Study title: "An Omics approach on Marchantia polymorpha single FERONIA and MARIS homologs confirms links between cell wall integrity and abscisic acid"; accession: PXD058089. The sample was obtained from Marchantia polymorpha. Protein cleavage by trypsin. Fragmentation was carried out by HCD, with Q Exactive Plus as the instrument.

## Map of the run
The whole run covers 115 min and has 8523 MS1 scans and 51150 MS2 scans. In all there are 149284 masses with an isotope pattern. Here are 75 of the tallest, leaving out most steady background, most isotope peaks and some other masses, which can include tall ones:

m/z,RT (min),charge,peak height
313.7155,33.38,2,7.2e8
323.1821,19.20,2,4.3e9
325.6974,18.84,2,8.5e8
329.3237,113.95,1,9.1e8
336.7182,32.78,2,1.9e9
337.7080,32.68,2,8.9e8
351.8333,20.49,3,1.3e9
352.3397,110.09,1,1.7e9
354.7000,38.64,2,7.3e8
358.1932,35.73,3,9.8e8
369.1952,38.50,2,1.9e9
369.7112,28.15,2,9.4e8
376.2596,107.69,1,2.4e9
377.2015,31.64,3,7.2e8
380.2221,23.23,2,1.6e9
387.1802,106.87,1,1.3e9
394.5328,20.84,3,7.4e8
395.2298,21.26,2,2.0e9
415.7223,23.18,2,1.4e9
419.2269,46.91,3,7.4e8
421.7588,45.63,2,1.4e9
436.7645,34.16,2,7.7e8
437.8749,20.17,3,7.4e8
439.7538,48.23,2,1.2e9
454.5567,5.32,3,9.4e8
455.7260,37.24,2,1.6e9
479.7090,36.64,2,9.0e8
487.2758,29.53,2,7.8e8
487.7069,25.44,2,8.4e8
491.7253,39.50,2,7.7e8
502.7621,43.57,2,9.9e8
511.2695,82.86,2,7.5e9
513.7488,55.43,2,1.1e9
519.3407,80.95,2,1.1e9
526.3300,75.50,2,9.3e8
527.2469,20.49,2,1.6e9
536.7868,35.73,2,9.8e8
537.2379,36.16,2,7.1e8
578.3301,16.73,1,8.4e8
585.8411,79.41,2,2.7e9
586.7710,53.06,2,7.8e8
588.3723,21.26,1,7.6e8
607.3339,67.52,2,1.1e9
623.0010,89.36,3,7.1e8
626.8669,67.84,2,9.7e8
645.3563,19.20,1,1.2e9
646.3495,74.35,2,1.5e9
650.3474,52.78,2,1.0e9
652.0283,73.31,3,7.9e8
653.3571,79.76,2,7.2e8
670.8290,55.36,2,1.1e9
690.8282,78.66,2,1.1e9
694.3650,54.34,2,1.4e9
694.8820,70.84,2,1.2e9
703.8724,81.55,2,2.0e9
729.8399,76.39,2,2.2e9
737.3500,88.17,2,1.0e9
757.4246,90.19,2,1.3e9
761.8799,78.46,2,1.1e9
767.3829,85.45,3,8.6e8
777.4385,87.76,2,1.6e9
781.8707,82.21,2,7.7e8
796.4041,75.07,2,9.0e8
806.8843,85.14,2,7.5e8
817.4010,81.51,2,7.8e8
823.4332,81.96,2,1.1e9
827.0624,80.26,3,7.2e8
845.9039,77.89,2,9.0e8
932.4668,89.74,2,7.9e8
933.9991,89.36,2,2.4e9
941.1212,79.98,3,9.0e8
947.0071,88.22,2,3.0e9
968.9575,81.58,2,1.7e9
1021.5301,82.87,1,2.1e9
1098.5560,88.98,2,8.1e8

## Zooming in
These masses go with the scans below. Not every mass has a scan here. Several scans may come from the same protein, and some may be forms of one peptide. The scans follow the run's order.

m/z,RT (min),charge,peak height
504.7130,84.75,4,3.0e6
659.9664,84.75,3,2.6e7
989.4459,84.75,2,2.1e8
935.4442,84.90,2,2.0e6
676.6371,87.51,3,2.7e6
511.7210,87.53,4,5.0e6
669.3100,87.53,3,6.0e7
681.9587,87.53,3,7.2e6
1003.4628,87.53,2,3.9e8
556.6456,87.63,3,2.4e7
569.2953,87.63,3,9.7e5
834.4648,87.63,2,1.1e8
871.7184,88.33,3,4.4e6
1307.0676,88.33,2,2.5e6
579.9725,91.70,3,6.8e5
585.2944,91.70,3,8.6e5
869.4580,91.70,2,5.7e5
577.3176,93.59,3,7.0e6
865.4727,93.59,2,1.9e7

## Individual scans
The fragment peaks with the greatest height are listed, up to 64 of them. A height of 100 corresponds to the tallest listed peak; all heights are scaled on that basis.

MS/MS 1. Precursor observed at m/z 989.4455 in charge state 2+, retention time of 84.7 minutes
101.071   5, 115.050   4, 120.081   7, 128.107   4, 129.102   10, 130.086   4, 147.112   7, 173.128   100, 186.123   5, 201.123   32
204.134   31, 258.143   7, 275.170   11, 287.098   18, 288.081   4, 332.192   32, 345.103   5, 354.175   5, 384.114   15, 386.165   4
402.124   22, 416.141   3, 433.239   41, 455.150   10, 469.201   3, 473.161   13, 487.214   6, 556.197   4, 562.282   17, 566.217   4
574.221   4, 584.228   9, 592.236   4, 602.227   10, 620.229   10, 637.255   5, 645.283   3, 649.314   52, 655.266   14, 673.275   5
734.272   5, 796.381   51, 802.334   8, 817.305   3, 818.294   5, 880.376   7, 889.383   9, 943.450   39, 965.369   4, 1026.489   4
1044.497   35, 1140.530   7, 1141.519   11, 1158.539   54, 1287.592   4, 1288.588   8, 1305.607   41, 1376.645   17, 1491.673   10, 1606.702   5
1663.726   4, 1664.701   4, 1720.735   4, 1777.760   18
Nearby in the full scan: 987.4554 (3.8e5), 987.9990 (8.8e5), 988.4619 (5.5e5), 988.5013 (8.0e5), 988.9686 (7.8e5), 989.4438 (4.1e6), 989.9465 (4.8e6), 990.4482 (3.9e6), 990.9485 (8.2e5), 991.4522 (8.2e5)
Candidate: TVGGGDDAFNTFFSETGAGK (prob. 0.99)
From: a variant or close relative of Tubulin alpha chain (Mp_4g00550, A0AAF6B4W7)
Explained peaks: 115.05 is int(GG) | 120.08 is imm. F | 129.10 is y1-H2O | 130.09 is y1-NH3 | 147.11 is y1 | 173.13 is a2 | 186.12 is y2-H2O | 201.12 is b2 | 204.13 is y2 | 258.14 is b3 | 275.17 is y3 | 287.10 is int(GGGD) | 288.08 is int(GDD) | 332.19 is y4 | 345.10 is int(GGDD) | 354.18 is b5-H2O | 433.24 is y5 | 469.20 is b6-H2O | 487.21 is b6 | 562.28 is y6 | 584.23 is b7-H2O | 645.28 is a8 | 649.31 is y7 | 655.27 is b8-H2O | 673.28 is b8 | 796.38 is y8 | 802.33 is b9-H2O | 880.38 is y18-H2O^2 | 889.38 is y18^2 | 943.45 is y9 | 1026.49 is y10-H2O | 1044.50 is y10 | 1140.53 is y11-H2O | 1141.52 is y11-NH3 | 1158.54 is y11 | 1287.59 is y12-H2O | 1288.59 is y12-NH3 | 1305.61 is y12 | 1376.65 is y13 | 1491.67 is y14 | 1606.70 is y15 | 1663.73 is y16 | 1720.74 is y17 | 1777.76 is y18

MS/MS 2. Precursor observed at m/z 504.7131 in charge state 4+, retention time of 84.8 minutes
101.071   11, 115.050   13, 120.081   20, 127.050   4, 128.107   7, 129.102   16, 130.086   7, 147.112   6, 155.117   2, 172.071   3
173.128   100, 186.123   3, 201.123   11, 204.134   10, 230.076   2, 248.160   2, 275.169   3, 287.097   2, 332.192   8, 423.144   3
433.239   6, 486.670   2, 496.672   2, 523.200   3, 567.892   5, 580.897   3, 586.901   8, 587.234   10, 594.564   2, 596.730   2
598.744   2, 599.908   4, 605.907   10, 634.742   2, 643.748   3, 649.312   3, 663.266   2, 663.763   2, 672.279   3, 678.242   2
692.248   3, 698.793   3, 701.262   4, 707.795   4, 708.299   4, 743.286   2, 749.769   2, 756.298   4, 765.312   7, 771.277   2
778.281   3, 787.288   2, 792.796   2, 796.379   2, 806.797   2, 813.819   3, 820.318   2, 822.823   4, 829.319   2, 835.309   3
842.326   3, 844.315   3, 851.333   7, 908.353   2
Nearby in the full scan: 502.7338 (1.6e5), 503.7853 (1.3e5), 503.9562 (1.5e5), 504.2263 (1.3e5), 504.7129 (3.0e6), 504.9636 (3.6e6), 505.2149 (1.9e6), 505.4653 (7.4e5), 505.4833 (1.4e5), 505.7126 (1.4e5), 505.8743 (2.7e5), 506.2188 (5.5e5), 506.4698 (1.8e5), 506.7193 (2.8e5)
Candidate: no confident match

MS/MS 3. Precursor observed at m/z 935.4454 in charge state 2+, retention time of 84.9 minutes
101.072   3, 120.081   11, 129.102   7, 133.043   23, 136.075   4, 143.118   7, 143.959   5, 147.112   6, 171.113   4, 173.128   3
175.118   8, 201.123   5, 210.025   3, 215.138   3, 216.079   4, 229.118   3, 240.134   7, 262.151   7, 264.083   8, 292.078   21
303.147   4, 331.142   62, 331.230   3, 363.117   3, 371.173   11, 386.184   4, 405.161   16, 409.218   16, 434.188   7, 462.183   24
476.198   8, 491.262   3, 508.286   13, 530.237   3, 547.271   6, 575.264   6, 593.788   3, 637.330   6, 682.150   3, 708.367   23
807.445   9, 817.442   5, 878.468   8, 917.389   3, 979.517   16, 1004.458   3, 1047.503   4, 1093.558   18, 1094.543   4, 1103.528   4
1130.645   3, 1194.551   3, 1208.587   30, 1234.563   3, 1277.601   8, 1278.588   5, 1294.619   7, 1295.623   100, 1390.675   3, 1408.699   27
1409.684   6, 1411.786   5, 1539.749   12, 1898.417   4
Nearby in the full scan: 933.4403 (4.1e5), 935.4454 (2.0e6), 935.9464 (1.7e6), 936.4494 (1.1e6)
Candidate: AVC(cam)MISNN(deam)TAVAEVFSR (prob. 0.50) / AVC(cam)MISN(deam)NTAVAEVFSR (prob. 0.50)
From: Tubulin alpha chain (Mp_4g00550, A0AAF6B4W7)
Explained peaks, taking the likeliest candidate: 120.08 is imm. F | 133.04 is imm. C(cam) | 143.12 is a2 | 171.11 is b2 | 173.13 is int(IS-CO) | 175.12 is y1 | 201.12 is int(IS) | 229.12 is int(EV) | 262.15 is y2 | 264.08 is int(C(cam)M-CO) | 292.08 is int(C(cam)M) | 303.15 is a3 | 331.14 is b3 | 405.16 is int(C(cam)MI) | 409.22 is y3 | 434.19 is a4 | 462.18 is b4 | 491.26 is y4-NH3 | 508.29 is y4 | 547.27 is a5 | 575.26 is b5 | 637.33 is y5 | 708.37 is y6 | 878.47 is y8 | 979.52 is y9 | 1094.54 is y10 | 1208.59 is y11 | 1277.60 is y12-H2O | 1278.59 is y12-NH3 | 1295.62 is y12 | 1408.70 is y13 | 1539.75 is y14

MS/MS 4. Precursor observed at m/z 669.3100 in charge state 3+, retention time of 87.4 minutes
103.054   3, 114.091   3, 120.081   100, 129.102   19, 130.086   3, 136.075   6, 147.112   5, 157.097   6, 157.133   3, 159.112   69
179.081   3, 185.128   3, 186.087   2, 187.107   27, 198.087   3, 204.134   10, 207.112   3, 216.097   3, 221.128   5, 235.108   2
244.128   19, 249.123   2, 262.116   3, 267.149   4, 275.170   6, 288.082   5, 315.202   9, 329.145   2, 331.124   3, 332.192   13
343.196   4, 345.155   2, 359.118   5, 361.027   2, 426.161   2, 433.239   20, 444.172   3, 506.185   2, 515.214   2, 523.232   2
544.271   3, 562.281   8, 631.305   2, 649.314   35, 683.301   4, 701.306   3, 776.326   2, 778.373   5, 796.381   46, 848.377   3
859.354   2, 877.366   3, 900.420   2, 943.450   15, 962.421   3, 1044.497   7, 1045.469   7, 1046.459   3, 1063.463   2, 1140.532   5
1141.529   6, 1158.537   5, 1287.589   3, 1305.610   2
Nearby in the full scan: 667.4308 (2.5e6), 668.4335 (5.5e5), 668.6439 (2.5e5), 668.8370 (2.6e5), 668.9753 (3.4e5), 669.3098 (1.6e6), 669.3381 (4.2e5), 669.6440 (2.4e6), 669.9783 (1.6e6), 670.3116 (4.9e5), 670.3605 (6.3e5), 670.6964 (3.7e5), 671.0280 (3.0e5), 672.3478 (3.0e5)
Candidate: SVGVGDDAFNTFFSETGAGK (prob. 0.99)
From: a variant or close relative of Tubulin alpha chain (Mp_4g00550, A0AAF6B4W7)
Explained peaks: 120.08 is imm. F | 129.10 is y1-H2O | 130.09 is y1-NH3 | 147.11 is y1 | 157.10 is int(VG) | 159.11 is a2 | 186.09 is int(GAG) | 187.11 is b2 | 198.09 is int(NT-H2O) | 204.13 is y2 | 207.11 is int(FS-CO) | 216.10 is int(NT) | 221.13 is int(TF-CO) | 235.11 is int(FS) | 244.13 is b3 | 249.12 is int(TF) | 262.12 is int(FN) | 275.17 is y3 | 288.08 is int(GDD) | 315.20 is a4 | 329.15 is int(GVGD) | 332.19 is y4 | 343.20 is b4 | 359.12 is int(GDDA) | 433.24 is y5 | 544.27 is y6-H2O | 562.28 is y6 | 631.31 is y7-H2O | 649.31 is y7 | 683.30 is b8-H2O | 701.31 is b8 | 778.37 is y8-H2O | 796.38 is y8 | 848.38 is b9 | 943.45 is y9 | 962.42 is b10 | 1044.50 is y10 | 1063.46 is b11 | 1140.53 is y11-H2O | 1141.53 is y11-H2O M+1 | 1158.54 is y11 | 1287.59 is y12-H2O | 1305.61 is y12

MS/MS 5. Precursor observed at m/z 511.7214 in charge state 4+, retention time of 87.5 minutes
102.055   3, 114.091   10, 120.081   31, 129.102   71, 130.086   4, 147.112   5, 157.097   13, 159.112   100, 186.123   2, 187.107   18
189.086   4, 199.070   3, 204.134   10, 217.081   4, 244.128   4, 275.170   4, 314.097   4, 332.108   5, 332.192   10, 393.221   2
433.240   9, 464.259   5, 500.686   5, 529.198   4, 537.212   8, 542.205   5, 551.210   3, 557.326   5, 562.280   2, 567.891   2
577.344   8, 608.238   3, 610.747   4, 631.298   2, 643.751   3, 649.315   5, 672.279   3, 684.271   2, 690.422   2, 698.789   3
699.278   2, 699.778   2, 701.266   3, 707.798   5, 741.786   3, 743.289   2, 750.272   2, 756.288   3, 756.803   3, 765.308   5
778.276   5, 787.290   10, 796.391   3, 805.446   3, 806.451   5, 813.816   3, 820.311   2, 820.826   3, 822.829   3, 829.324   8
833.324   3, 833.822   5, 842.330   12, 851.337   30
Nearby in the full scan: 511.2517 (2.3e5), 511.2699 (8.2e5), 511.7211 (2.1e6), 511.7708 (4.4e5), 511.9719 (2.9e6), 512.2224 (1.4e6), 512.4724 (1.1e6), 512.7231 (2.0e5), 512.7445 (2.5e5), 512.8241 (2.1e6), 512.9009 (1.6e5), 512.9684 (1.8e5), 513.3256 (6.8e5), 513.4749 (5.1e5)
Candidate: unknown

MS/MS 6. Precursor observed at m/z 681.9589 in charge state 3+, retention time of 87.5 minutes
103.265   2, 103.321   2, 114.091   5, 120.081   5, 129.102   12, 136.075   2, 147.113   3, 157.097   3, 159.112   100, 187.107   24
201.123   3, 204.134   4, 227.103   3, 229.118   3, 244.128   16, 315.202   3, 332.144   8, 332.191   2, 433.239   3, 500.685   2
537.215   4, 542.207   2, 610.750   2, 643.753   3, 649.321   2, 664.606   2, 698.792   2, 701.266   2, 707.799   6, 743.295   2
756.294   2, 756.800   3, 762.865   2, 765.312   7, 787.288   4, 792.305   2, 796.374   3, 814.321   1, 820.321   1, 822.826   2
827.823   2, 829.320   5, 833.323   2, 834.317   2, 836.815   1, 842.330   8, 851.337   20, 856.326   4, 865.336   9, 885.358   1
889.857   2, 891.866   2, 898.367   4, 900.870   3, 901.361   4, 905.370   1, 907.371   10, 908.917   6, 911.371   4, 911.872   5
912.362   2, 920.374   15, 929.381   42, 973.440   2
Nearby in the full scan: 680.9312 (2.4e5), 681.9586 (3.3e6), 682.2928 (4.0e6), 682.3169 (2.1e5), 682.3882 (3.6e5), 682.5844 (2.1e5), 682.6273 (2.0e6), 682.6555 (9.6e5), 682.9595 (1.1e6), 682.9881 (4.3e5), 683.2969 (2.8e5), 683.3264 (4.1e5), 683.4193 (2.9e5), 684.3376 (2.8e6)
Compared with scan 4, the neutral mass is about 37.95 Da heavier. Recurring here: that scan's b2, b3, y1, y2, y4, y5 and y8.
Candidate: SVGVGDDAFNTFFSETGAGK with a calcium ion in place of two protons (+37.947 Da) (unlocalised) (prob. 0.90)
From: a variant or close relative of Tubulin alpha chain (Mp_4g00550, A0AAF6B4W7)
Explained peaks: 120.08 is imm. F | 129.10 is y1-H2O | 147.11 is y1 | 157.10 is int(VG) | 159.11 is a2 | 187.11 is b2 | 204.13 is y2 | 244.13 is b3 | 332.19 is y4 | 433.24 is y5 | 756.80 is y14-NH3^2 | 765.31 is y14^2 | 796.37 is y8 | 822.83 is y15^2 | 842.33 is y16-H2O^2 | 851.34 is y16^2 | 891.87 is y17-H2O^2 | 900.87 is y17^2 | 920.37 is y18-H2O^2 | 929.38 is y18^2

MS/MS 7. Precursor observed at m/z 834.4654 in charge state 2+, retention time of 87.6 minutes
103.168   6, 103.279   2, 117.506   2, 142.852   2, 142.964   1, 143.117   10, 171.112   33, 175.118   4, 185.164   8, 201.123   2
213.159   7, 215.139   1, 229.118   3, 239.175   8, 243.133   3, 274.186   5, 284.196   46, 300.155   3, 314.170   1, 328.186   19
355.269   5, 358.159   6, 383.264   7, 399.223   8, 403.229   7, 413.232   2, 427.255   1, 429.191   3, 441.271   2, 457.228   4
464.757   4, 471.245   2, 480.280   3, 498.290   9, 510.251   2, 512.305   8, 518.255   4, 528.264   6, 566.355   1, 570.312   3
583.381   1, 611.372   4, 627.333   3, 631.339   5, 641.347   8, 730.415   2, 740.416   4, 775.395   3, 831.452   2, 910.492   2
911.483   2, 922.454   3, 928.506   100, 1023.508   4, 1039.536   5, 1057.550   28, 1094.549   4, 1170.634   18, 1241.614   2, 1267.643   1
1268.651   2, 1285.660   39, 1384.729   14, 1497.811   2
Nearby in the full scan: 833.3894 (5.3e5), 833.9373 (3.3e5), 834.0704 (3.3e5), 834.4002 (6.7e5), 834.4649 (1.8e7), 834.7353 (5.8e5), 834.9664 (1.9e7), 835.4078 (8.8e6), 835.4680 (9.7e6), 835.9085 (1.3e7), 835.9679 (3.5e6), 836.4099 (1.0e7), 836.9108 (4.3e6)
Candidate: AVLVDLEPTVIDEVR (prob. 0.99)
From: a variant or close relative of Tubulin alpha chain (Mp_4g00550, A0AAF6B4W7)
Explained peaks: 143.12 is a2 | 171.11 is b2 | 175.12 is y1 | 185.16 is int(VL-CO) | 201.12 is int(TV) | 213.16 is int(VL) | 229.12 is int(DL) | 274.19 is y2 | 284.20 is b3 | 328.19 is int(LVD) | 355.27 is a4 | 383.26 is b4 | 403.23 is y3 | 427.26 is int(VLVD) | 441.27 is int(LVDL) | 457.23 is int(VDLE) | 464.76 is y8^2 | 480.28 is b5-H2O | 498.29 is b5 | 518.26 is y4 | 583.38 is a6 | 611.37 is b6 | 631.34 is y5 | 740.42 is b7 | 831.45 is y7 | 910.49 is y8-H2O | 911.48 is y8-NH3 | 928.51 is y8 | 1039.54 is y9-H2O | 1057.55 is y9 | 1170.63 is y10 | 1267.64 is y11-H2O | 1268.65 is y11-H2O M+1 | 1285.66 is y11 | 1384.73 is y12 | 1497.81 is y13
Likely interfering peptide: LEDAFATFGEVVESR, charge 2, m/z 835.41; its peaks: 243.13 is b2 | 358.16 is b3 | 775.40 is y7 | 922.45 is y8 | 1023.51 is y9 | 1094.55 is y10 | 1241.61 is y11

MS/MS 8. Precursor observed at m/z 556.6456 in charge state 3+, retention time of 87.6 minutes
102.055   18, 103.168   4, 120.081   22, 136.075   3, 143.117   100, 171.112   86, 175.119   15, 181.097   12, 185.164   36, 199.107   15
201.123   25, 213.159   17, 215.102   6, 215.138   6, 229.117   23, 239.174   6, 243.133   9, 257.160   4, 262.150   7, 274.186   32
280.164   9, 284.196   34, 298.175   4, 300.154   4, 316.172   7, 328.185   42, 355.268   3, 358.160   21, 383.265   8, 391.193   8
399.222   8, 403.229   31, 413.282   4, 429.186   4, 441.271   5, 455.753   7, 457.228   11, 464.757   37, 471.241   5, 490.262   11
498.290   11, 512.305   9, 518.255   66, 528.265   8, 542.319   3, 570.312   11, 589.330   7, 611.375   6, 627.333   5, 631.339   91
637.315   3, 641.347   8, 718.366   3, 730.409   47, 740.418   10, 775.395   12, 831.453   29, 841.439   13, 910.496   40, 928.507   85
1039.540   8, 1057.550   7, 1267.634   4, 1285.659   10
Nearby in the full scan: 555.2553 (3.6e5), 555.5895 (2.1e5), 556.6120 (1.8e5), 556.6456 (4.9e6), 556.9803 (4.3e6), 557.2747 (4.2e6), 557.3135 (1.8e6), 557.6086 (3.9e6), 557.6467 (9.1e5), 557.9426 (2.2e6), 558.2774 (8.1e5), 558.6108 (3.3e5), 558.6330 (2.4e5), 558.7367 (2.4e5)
The same neutral mass as scan 7, in a different charge state and at about the same time. Recurring here: scan 7's y3, y4, y5, y7, y8, y8^2, y9 and y11.
Candidate: AVLVDLEPTVIDEVR (prob. 0.99)
From: a variant or close relative of Tubulin alpha chain (Mp_4g00550, A0AAF6B4W7)
Explained peaks: 102.06 is imm. E | 143.12 is a2 | 171.11 is b2 | 175.12 is y1 | 181.10 is int(PT-H2O) | 185.16 is int(VL-CO) | 199.11 is int(PT) | 201.12 is int(TV) | 213.16 is int(VL) | 215.10 is int(VD) | 229.12 is int(DL) | 257.16 is y2-NH3 | 274.19 is y2 | 280.16 is int(PTV-H2O) | 284.20 is b3 | 298.18 is int(PTV) | 316.17 is y5^2 | 328.19 is int(LVD) | 355.27 is a4 | 383.27 is b4 | 403.23 is y3 | 441.27 is int(LVDL) | 455.75 is y8-H2O^2 | 457.23 is int(VDLE) | 464.76 is y8^2 | 498.29 is b5 | 518.26 is y4 | 611.38 is b6 | 631.34 is y5 | 730.41 is y6 | 740.42 is b7 | 831.45 is y7 | 910.50 is y8-H2O | 928.51 is y8 | 1039.54 is y9-H2O | 1057.55 is y9 | 1285.66 is y11
Likely interfering peptide: LEDAFATFGEVVESR, charge 3, m/z 557.27; its peaks: 243.13 is b2 | 262.15 is y2 | 358.16 is b3 | 391.19 is y3 | 490.26 is y4 | 589.33 is y5 | 718.37 is y6 | 775.40 is y7

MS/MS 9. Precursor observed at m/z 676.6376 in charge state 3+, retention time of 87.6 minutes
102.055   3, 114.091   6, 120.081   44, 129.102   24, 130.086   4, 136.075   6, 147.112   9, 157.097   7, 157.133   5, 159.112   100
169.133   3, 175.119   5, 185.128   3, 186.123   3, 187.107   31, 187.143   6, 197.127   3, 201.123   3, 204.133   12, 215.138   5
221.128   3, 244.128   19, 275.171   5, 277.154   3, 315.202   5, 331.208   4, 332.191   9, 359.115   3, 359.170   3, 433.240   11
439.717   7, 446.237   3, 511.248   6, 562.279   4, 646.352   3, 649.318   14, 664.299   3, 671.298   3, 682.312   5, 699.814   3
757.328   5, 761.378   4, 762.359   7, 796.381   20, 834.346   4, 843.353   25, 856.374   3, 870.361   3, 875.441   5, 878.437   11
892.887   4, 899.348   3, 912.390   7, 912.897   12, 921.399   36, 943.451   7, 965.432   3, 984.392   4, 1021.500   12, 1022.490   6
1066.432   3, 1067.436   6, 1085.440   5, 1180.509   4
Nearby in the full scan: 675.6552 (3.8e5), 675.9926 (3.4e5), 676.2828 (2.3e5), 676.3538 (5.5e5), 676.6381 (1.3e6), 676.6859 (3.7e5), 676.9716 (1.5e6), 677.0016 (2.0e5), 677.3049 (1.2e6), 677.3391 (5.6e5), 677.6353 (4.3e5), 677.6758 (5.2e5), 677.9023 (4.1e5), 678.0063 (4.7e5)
Candidate: unassigned

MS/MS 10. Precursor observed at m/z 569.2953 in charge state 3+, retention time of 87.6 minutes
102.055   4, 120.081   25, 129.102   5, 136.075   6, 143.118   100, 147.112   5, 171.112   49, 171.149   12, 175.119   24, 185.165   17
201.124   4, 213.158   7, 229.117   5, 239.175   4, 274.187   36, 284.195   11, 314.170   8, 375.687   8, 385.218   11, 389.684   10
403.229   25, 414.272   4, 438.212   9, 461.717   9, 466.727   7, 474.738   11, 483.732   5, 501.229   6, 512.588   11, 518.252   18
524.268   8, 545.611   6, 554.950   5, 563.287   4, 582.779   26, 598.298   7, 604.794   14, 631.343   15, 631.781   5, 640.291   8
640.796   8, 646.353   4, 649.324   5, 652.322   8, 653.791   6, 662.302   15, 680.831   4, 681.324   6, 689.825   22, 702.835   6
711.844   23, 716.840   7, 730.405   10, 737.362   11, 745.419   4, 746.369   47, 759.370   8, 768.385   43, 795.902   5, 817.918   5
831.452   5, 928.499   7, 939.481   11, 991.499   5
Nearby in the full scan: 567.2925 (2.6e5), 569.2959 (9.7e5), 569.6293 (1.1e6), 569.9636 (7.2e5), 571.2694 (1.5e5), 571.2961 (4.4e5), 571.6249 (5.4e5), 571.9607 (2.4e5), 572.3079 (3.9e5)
Compared with scan 7, the neutral mass is about 37.95 Da heavier. Shared peaks include that scan's b3, y1, y2, y3, y4, y5, y7 and y8.
Candidate: AVLVDLEPTVIDEVR with a calcium ion in place of two protons (+37.947 Da); the site is not settled (prob. 0.90)
From: a variant or close relative of Tubulin alpha chain (Mp_4g00550, A0AAF6B4W7)
Explained peaks: 102.06 is imm. E | 143.12 is a2 | 171.11 is b2 | 175.12 is y1 | 185.17 is int(VL-CO) | 201.12 is int(TV) | 213.16 is int(VL) | 229.12 is int(DL) | 274.19 is y2 | 284.20 is b3 | 385.22 is y3-H2O | 403.23 is y3 | 501.23 is y4-NH3 | 512.59 is y13^3 | 518.25 is y4 | 545.61 is y14^3 | 563.29 is precursor-H2O^3 | 604.79 is y10^2 | 631.34 is y5 | 653.79 is y11-NH3^2 | 662.30 is y11^2 | 702.84 is y12-H2O^2 | 711.84 is y12^2 | 730.41 is y6 | 759.37 is y13-H2O^2 | 768.39 is y13^2 | 817.92 is y14^2 | 831.45 is y7 | 928.50 is y8

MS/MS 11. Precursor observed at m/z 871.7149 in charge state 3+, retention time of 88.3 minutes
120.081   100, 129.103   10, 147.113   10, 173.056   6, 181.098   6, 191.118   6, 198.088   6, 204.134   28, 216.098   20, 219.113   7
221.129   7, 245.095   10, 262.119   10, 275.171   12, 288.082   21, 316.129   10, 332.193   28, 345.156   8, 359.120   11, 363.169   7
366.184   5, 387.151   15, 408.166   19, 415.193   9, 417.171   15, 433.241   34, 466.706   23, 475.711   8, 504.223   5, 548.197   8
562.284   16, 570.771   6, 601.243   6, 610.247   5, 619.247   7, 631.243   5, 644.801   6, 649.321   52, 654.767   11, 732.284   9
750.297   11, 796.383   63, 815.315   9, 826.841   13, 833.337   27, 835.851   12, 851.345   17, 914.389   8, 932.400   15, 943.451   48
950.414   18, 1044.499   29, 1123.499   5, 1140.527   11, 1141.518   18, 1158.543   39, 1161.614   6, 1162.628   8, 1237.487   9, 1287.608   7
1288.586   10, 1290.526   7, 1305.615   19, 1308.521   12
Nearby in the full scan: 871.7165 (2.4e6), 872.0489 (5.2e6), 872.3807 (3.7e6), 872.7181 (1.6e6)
Candidate: M(ox)PSDTTTTVGDDAFNTFFSETGAGK (prob. 0.98)
From: Tubulin alpha chain (Mp_4g00550, A0AAF6B4W7)
Explained peaks: 120.08 is imm. F | 129.10 is y1-H2O | 147.11 is y1 | 173.06 is int(GD) | 181.10 is b2-CH4SO | 191.12 is int(AF-CO) | 198.09 is int(NT-H2O) | 204.13 is y2 | 216.10 is int(NT) | 219.11 is int(AF) | 245.10 is b2 | 262.12 is int(FN) | 275.17 is y3 | 288.08 is int(GDD) | 332.19 is y4 | 345.16 is int(FNT-H2O) | 359.12 is int(GDDA) | 363.17 is int(FNT) | 387.15 is int(VGDD) | 433.24 is y5 | 548.20 is b5 | 562.28 is y6 | 570.77 is y11-H2O^2 | 631.24 is b6-H2O | 644.80 is y12-NH3^2 | 649.32 is y7 | 732.28 is b7-H2O | 750.30 is b7 | 796.38 is y8 | 833.34 is b8-H2O | 851.35 is b8 | 932.40 is b9-H2O | 943.45 is y9 | 950.41 is b9 | 1044.50 is y10 | 1140.53 is y11-H2O | 1141.52 is y22^2 | 1158.54 is y11 | 1237.49 is b12 | 1287.61 is y12-H2O | 1288.59 is y12-NH3 | 1290.53 is b13-H2O | 1305.62 is y12 | 1308.52 is b13

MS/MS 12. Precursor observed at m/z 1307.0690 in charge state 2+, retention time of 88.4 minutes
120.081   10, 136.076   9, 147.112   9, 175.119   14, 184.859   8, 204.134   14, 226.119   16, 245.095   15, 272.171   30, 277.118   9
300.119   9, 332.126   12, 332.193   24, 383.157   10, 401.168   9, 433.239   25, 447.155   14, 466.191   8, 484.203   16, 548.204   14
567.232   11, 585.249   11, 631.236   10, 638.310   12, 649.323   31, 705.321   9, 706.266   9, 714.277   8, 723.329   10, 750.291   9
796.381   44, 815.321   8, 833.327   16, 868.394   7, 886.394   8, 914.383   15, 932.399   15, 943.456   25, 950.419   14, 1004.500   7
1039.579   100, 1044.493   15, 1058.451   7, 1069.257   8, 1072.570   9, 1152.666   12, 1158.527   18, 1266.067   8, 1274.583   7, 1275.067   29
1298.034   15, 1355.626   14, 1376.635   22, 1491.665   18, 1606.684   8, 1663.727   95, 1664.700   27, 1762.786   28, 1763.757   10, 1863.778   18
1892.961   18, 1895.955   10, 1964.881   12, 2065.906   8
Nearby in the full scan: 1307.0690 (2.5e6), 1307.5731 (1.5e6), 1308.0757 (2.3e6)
Same neutral mass as scan 11, at another charge and at about the same time. Shared peaks include scan 11's y2, y4, y5, y7, y8, y9, y10 and y11.
Candidate: M(ox)PSDTTTTVGDDAFNTFFSETGAGK (prob. 0.99)
From: Tubulin alpha chain (Mp_4g00550, A0AAF6B4W7)
Explained peaks: 120.08 is imm. F | 147.11 is y1 | 204.13 is y2 | 245.10 is b2 | 300.12 is int(PSD) | 332.13 is b3 | 332.19 is y4 | 383.16 is b4-CH4SO | 401.17 is int(PSDT) | 433.24 is y5 | 447.16 is b4 | 484.20 is b5-CH4SO | 548.20 is b5 | 585.25 is b6-CH4SO | 631.24 is b6-H2O | 649.32 is y7 | 750.29 is b7 | 796.38 is y8 | 833.33 is b8-H2O | 932.40 is b9-H2O | 943.46 is y9 | 950.42 is b9 | 1044.49 is y10 | 1158.53 is y11 | 1275.07 is precursor-CH4SO^2 | 1376.64 is y13 | 1491.67 is y14 | 1606.68 is y15 | 1663.73 is y16 | 1762.79 is y17 | 1964.88 is y19 | 2065.91 is y20

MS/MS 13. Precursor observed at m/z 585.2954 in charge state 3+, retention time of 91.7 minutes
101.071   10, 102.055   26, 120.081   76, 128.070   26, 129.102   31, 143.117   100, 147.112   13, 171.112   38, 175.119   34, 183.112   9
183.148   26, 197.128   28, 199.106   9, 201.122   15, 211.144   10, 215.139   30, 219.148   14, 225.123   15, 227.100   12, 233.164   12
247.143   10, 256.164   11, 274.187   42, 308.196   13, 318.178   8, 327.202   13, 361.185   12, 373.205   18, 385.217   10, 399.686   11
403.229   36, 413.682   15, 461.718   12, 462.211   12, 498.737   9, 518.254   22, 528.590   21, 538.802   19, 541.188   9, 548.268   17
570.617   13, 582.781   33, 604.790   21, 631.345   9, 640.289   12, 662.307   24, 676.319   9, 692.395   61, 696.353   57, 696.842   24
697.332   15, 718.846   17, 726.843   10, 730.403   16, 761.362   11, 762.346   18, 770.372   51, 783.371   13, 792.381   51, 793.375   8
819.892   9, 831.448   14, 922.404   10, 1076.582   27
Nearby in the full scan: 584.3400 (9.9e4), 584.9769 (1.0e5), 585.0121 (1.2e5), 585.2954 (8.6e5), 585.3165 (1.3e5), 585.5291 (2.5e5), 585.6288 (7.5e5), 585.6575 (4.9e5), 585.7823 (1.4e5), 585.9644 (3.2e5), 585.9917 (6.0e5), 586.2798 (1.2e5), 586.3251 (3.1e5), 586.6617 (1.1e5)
Candidate: AVFLDLEPTVIDEVR plus a calcium ion in place of two protons (+37.947 Da), site not determined (prob. 0.90)
From: a variant or close relative of Tubulin alpha chain (Mp_4g00550, A0AAF6B4W7)
Explained peaks: 102.06 is imm. E | 120.08 is imm. F | 143.12 is a2 | 171.11 is b2 | 175.12 is y1 | 274.19 is y2 | 318.18 is b3 | 385.22 is y3-H2O | 403.23 is y3 | 518.25 is y4 | 528.59 is y13^3 | 631.35 is y5 | 662.31 is y11^2 | 697.33 is b6 | 718.85 is y12^2 | 730.40 is y6 | 783.37 is y13-H2O^2 | 792.38 is y13^2 | 831.45 is y7

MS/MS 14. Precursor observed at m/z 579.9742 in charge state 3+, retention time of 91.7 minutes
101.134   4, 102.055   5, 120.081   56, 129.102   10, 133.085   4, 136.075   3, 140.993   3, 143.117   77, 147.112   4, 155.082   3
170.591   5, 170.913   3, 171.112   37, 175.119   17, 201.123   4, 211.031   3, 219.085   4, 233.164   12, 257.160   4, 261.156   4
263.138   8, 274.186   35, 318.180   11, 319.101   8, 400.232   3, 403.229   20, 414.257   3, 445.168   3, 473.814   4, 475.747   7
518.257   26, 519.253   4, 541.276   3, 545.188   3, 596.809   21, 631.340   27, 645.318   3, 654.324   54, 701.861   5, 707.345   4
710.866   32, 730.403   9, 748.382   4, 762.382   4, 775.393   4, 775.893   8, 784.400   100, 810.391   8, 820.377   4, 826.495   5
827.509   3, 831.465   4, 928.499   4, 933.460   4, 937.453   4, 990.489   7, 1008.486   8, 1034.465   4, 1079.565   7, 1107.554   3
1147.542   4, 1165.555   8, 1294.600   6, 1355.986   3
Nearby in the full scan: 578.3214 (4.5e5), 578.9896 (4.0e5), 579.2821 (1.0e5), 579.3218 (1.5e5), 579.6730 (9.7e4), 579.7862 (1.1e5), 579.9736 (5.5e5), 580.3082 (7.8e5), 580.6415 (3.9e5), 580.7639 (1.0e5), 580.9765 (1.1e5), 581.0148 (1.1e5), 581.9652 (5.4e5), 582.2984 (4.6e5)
Relative to scan 13, the neutral mass is about 15.96 Da lighter. Shared peaks include that scan's b3, y1, y2, y3, y4, y5, y6 and y7. Moved by the same mass, divided by the ion's charge: scan 13's y11^2 to 654.32, y12^2 to 710.87, y13^2 to 784.40.
Candidate: AVFLDLEPTVIDEVR with a sodium ion in place of a proton (+21.982 Da); the site is not settled (prob. 0.90)
From: a variant or close relative of Tubulin alpha chain (Mp_4g00550, A0AAF6B4W7)
Explained peaks: 102.06 is imm. E | 120.08 is imm. F | 143.12 is a2 | 171.11 is b2 | 175.12 is y1 | 201.12 is int(TV) | 257.16 is y2-NH3 | 274.19 is y2 | 318.18 is b3 | 403.23 is y3 | 518.26 is y4 | 596.81 is y10^2 | 631.34 is y5 | 645.32 is y11-H2O^2 | 654.32 is y11^2 | 701.86 is y12-H2O^2 | 710.87 is y12^2 | 730.40 is y6 | 775.39 is y13-H2O^2 | 775.89 is y13-NH3^2 | 784.40 is y13^2 | 810.39 is b7 | 831.47 is y7 | 928.50 is y8 | 990.49 is b9-H2O | 1008.49 is b9 | 1079.57 is a10 | 1107.55 is b10

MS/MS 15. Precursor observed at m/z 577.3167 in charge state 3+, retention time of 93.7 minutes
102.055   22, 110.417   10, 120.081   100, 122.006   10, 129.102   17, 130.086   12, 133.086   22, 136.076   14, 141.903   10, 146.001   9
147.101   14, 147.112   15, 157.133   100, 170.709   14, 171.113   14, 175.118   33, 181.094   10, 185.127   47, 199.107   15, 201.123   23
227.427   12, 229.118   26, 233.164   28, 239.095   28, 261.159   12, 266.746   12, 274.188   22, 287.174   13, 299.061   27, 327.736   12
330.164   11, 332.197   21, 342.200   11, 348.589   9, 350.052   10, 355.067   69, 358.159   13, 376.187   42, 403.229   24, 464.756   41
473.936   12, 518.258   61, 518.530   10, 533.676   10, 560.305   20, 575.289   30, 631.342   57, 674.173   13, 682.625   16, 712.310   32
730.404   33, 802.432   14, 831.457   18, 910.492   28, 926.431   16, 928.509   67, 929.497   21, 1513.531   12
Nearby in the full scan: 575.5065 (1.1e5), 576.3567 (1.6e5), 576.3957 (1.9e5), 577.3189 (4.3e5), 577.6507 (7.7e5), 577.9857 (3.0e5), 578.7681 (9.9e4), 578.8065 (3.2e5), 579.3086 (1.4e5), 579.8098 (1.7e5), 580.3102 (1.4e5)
Candidate: AIFLDLEPTVIDEVR (prob. 0.99)
From: a variant or close relative of Tubulin alpha chain (Mp_4g00550, A0AAF6B4W7)
Explained peaks: 102.06 is imm. E | 120.08 is imm. F | 157.13 is a2 | 171.11 is int(PT-CO) | 175.12 is y1 | 185.13 is b2 | 199.11 is int(PT) | 201.12 is int(TV) | 229.12 is int(LD) | 233.16 is int(IF-CO) | 261.16 is int(IF) | 274.19 is y2 | 332.20 is b3 | 342.20 is int(LDL) | 358.16 is int(DLE) | 376.19 is int(FLD) | 403.23 is y3 | 464.76 is y8^2 | 518.26 is y4 | 560.31 is b5 | 631.34 is y5 | 730.40 is y6 | 802.43 is b7 | 831.46 is y7 | 910.49 is y8-H2O | 928.51 is y8

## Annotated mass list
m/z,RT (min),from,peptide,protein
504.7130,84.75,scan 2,unassigned,-
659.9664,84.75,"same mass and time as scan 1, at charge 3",TVGGGDDAFNTFFSETGAGK,a variant or close relative of Tubulin alpha chain (A0AAF6B4W7)
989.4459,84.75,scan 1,TVGGGDDAFNTFFSETGAGK,a variant or close relative of Tubulin alpha chain (A0AAF6B4W7)
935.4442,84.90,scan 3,AVC(cam)MISNN(deam)TAVAEVFSR (site uncertain),Tubulin alpha chain (A0AAF6B4W7)
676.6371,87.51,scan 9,unassigned,-
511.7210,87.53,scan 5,unassigned,-
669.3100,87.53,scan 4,SVGVGDDAFNTFFSETGAGK,a variant or close relative of Tubulin alpha chain (A0AAF6B4W7)
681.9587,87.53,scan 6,SVGVGDDAFNTFFSETGAGK + a calcium ion in place of two protons (+37.947 Da) (site open),a variant or close relative of Tubulin alpha chain (A0AAF6B4W7)
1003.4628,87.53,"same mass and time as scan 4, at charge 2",SVGVGDDAFNTFFSETGAGK,a variant or close relative of Tubulin alpha chain (A0AAF6B4W7)
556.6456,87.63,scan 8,AVLVDLEPTVIDEVR,a variant or close relative of Tubulin alpha chain (A0AAF6B4W7)
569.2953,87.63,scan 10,AVLVDLEPTVIDEVR with a calcium ion in place of two protons (+37.947 Da) (unlocalised),a variant or close relative of Tubulin alpha chain (A0AAF6B4W7)
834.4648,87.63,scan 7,AVLVDLEPTVIDEVR,a variant or close relative of Tubulin alpha chain (A0AAF6B4W7)
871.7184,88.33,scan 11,M(ox)PSDTTTTVGDDAFNTFFSETGAGK,Tubulin alpha chain (A0AAF6B4W7)
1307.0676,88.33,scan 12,M(ox)PSDTTTTVGDDAFNTFFSETGAGK,Tubulin alpha chain (A0AAF6B4W7)
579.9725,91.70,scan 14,"AVFLDLEPTVIDEVR, carrying a sodium ion in place of a proton (+21.982 Da) at an undetermined site",a variant or close relative of Tubulin alpha chain (A0AAF6B4W7)
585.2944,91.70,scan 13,"AVFLDLEPTVIDEVR and a calcium ion in place of two protons (+37.947 Da), position not fixed by the fragments",a variant or close relative of Tubulin alpha chain (A0AAF6B4W7)
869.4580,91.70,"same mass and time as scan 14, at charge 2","AVFLDLEPTVIDEVR and a sodium ion in place of a proton (+21.982 Da), position not fixed by the fragments",a variant or close relative of Tubulin alpha chain (A0AAF6B4W7)
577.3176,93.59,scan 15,AIFLDLEPTVIDEVR,a variant or close relative of Tubulin alpha chain (A0AAF6B4W7)
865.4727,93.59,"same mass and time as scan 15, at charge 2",AIFLDLEPTVIDEVR,a variant or close relative of Tubulin alpha chain (A0AAF6B4W7)

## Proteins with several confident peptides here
- Scans 1, 3, 4, 6, 7, 8, 10, 11, 12, 13, 14 and 15: 7 peptides of Tubulin alpha chain (Mp_4g00550, A0AAF6B4W7) or of its close relatives.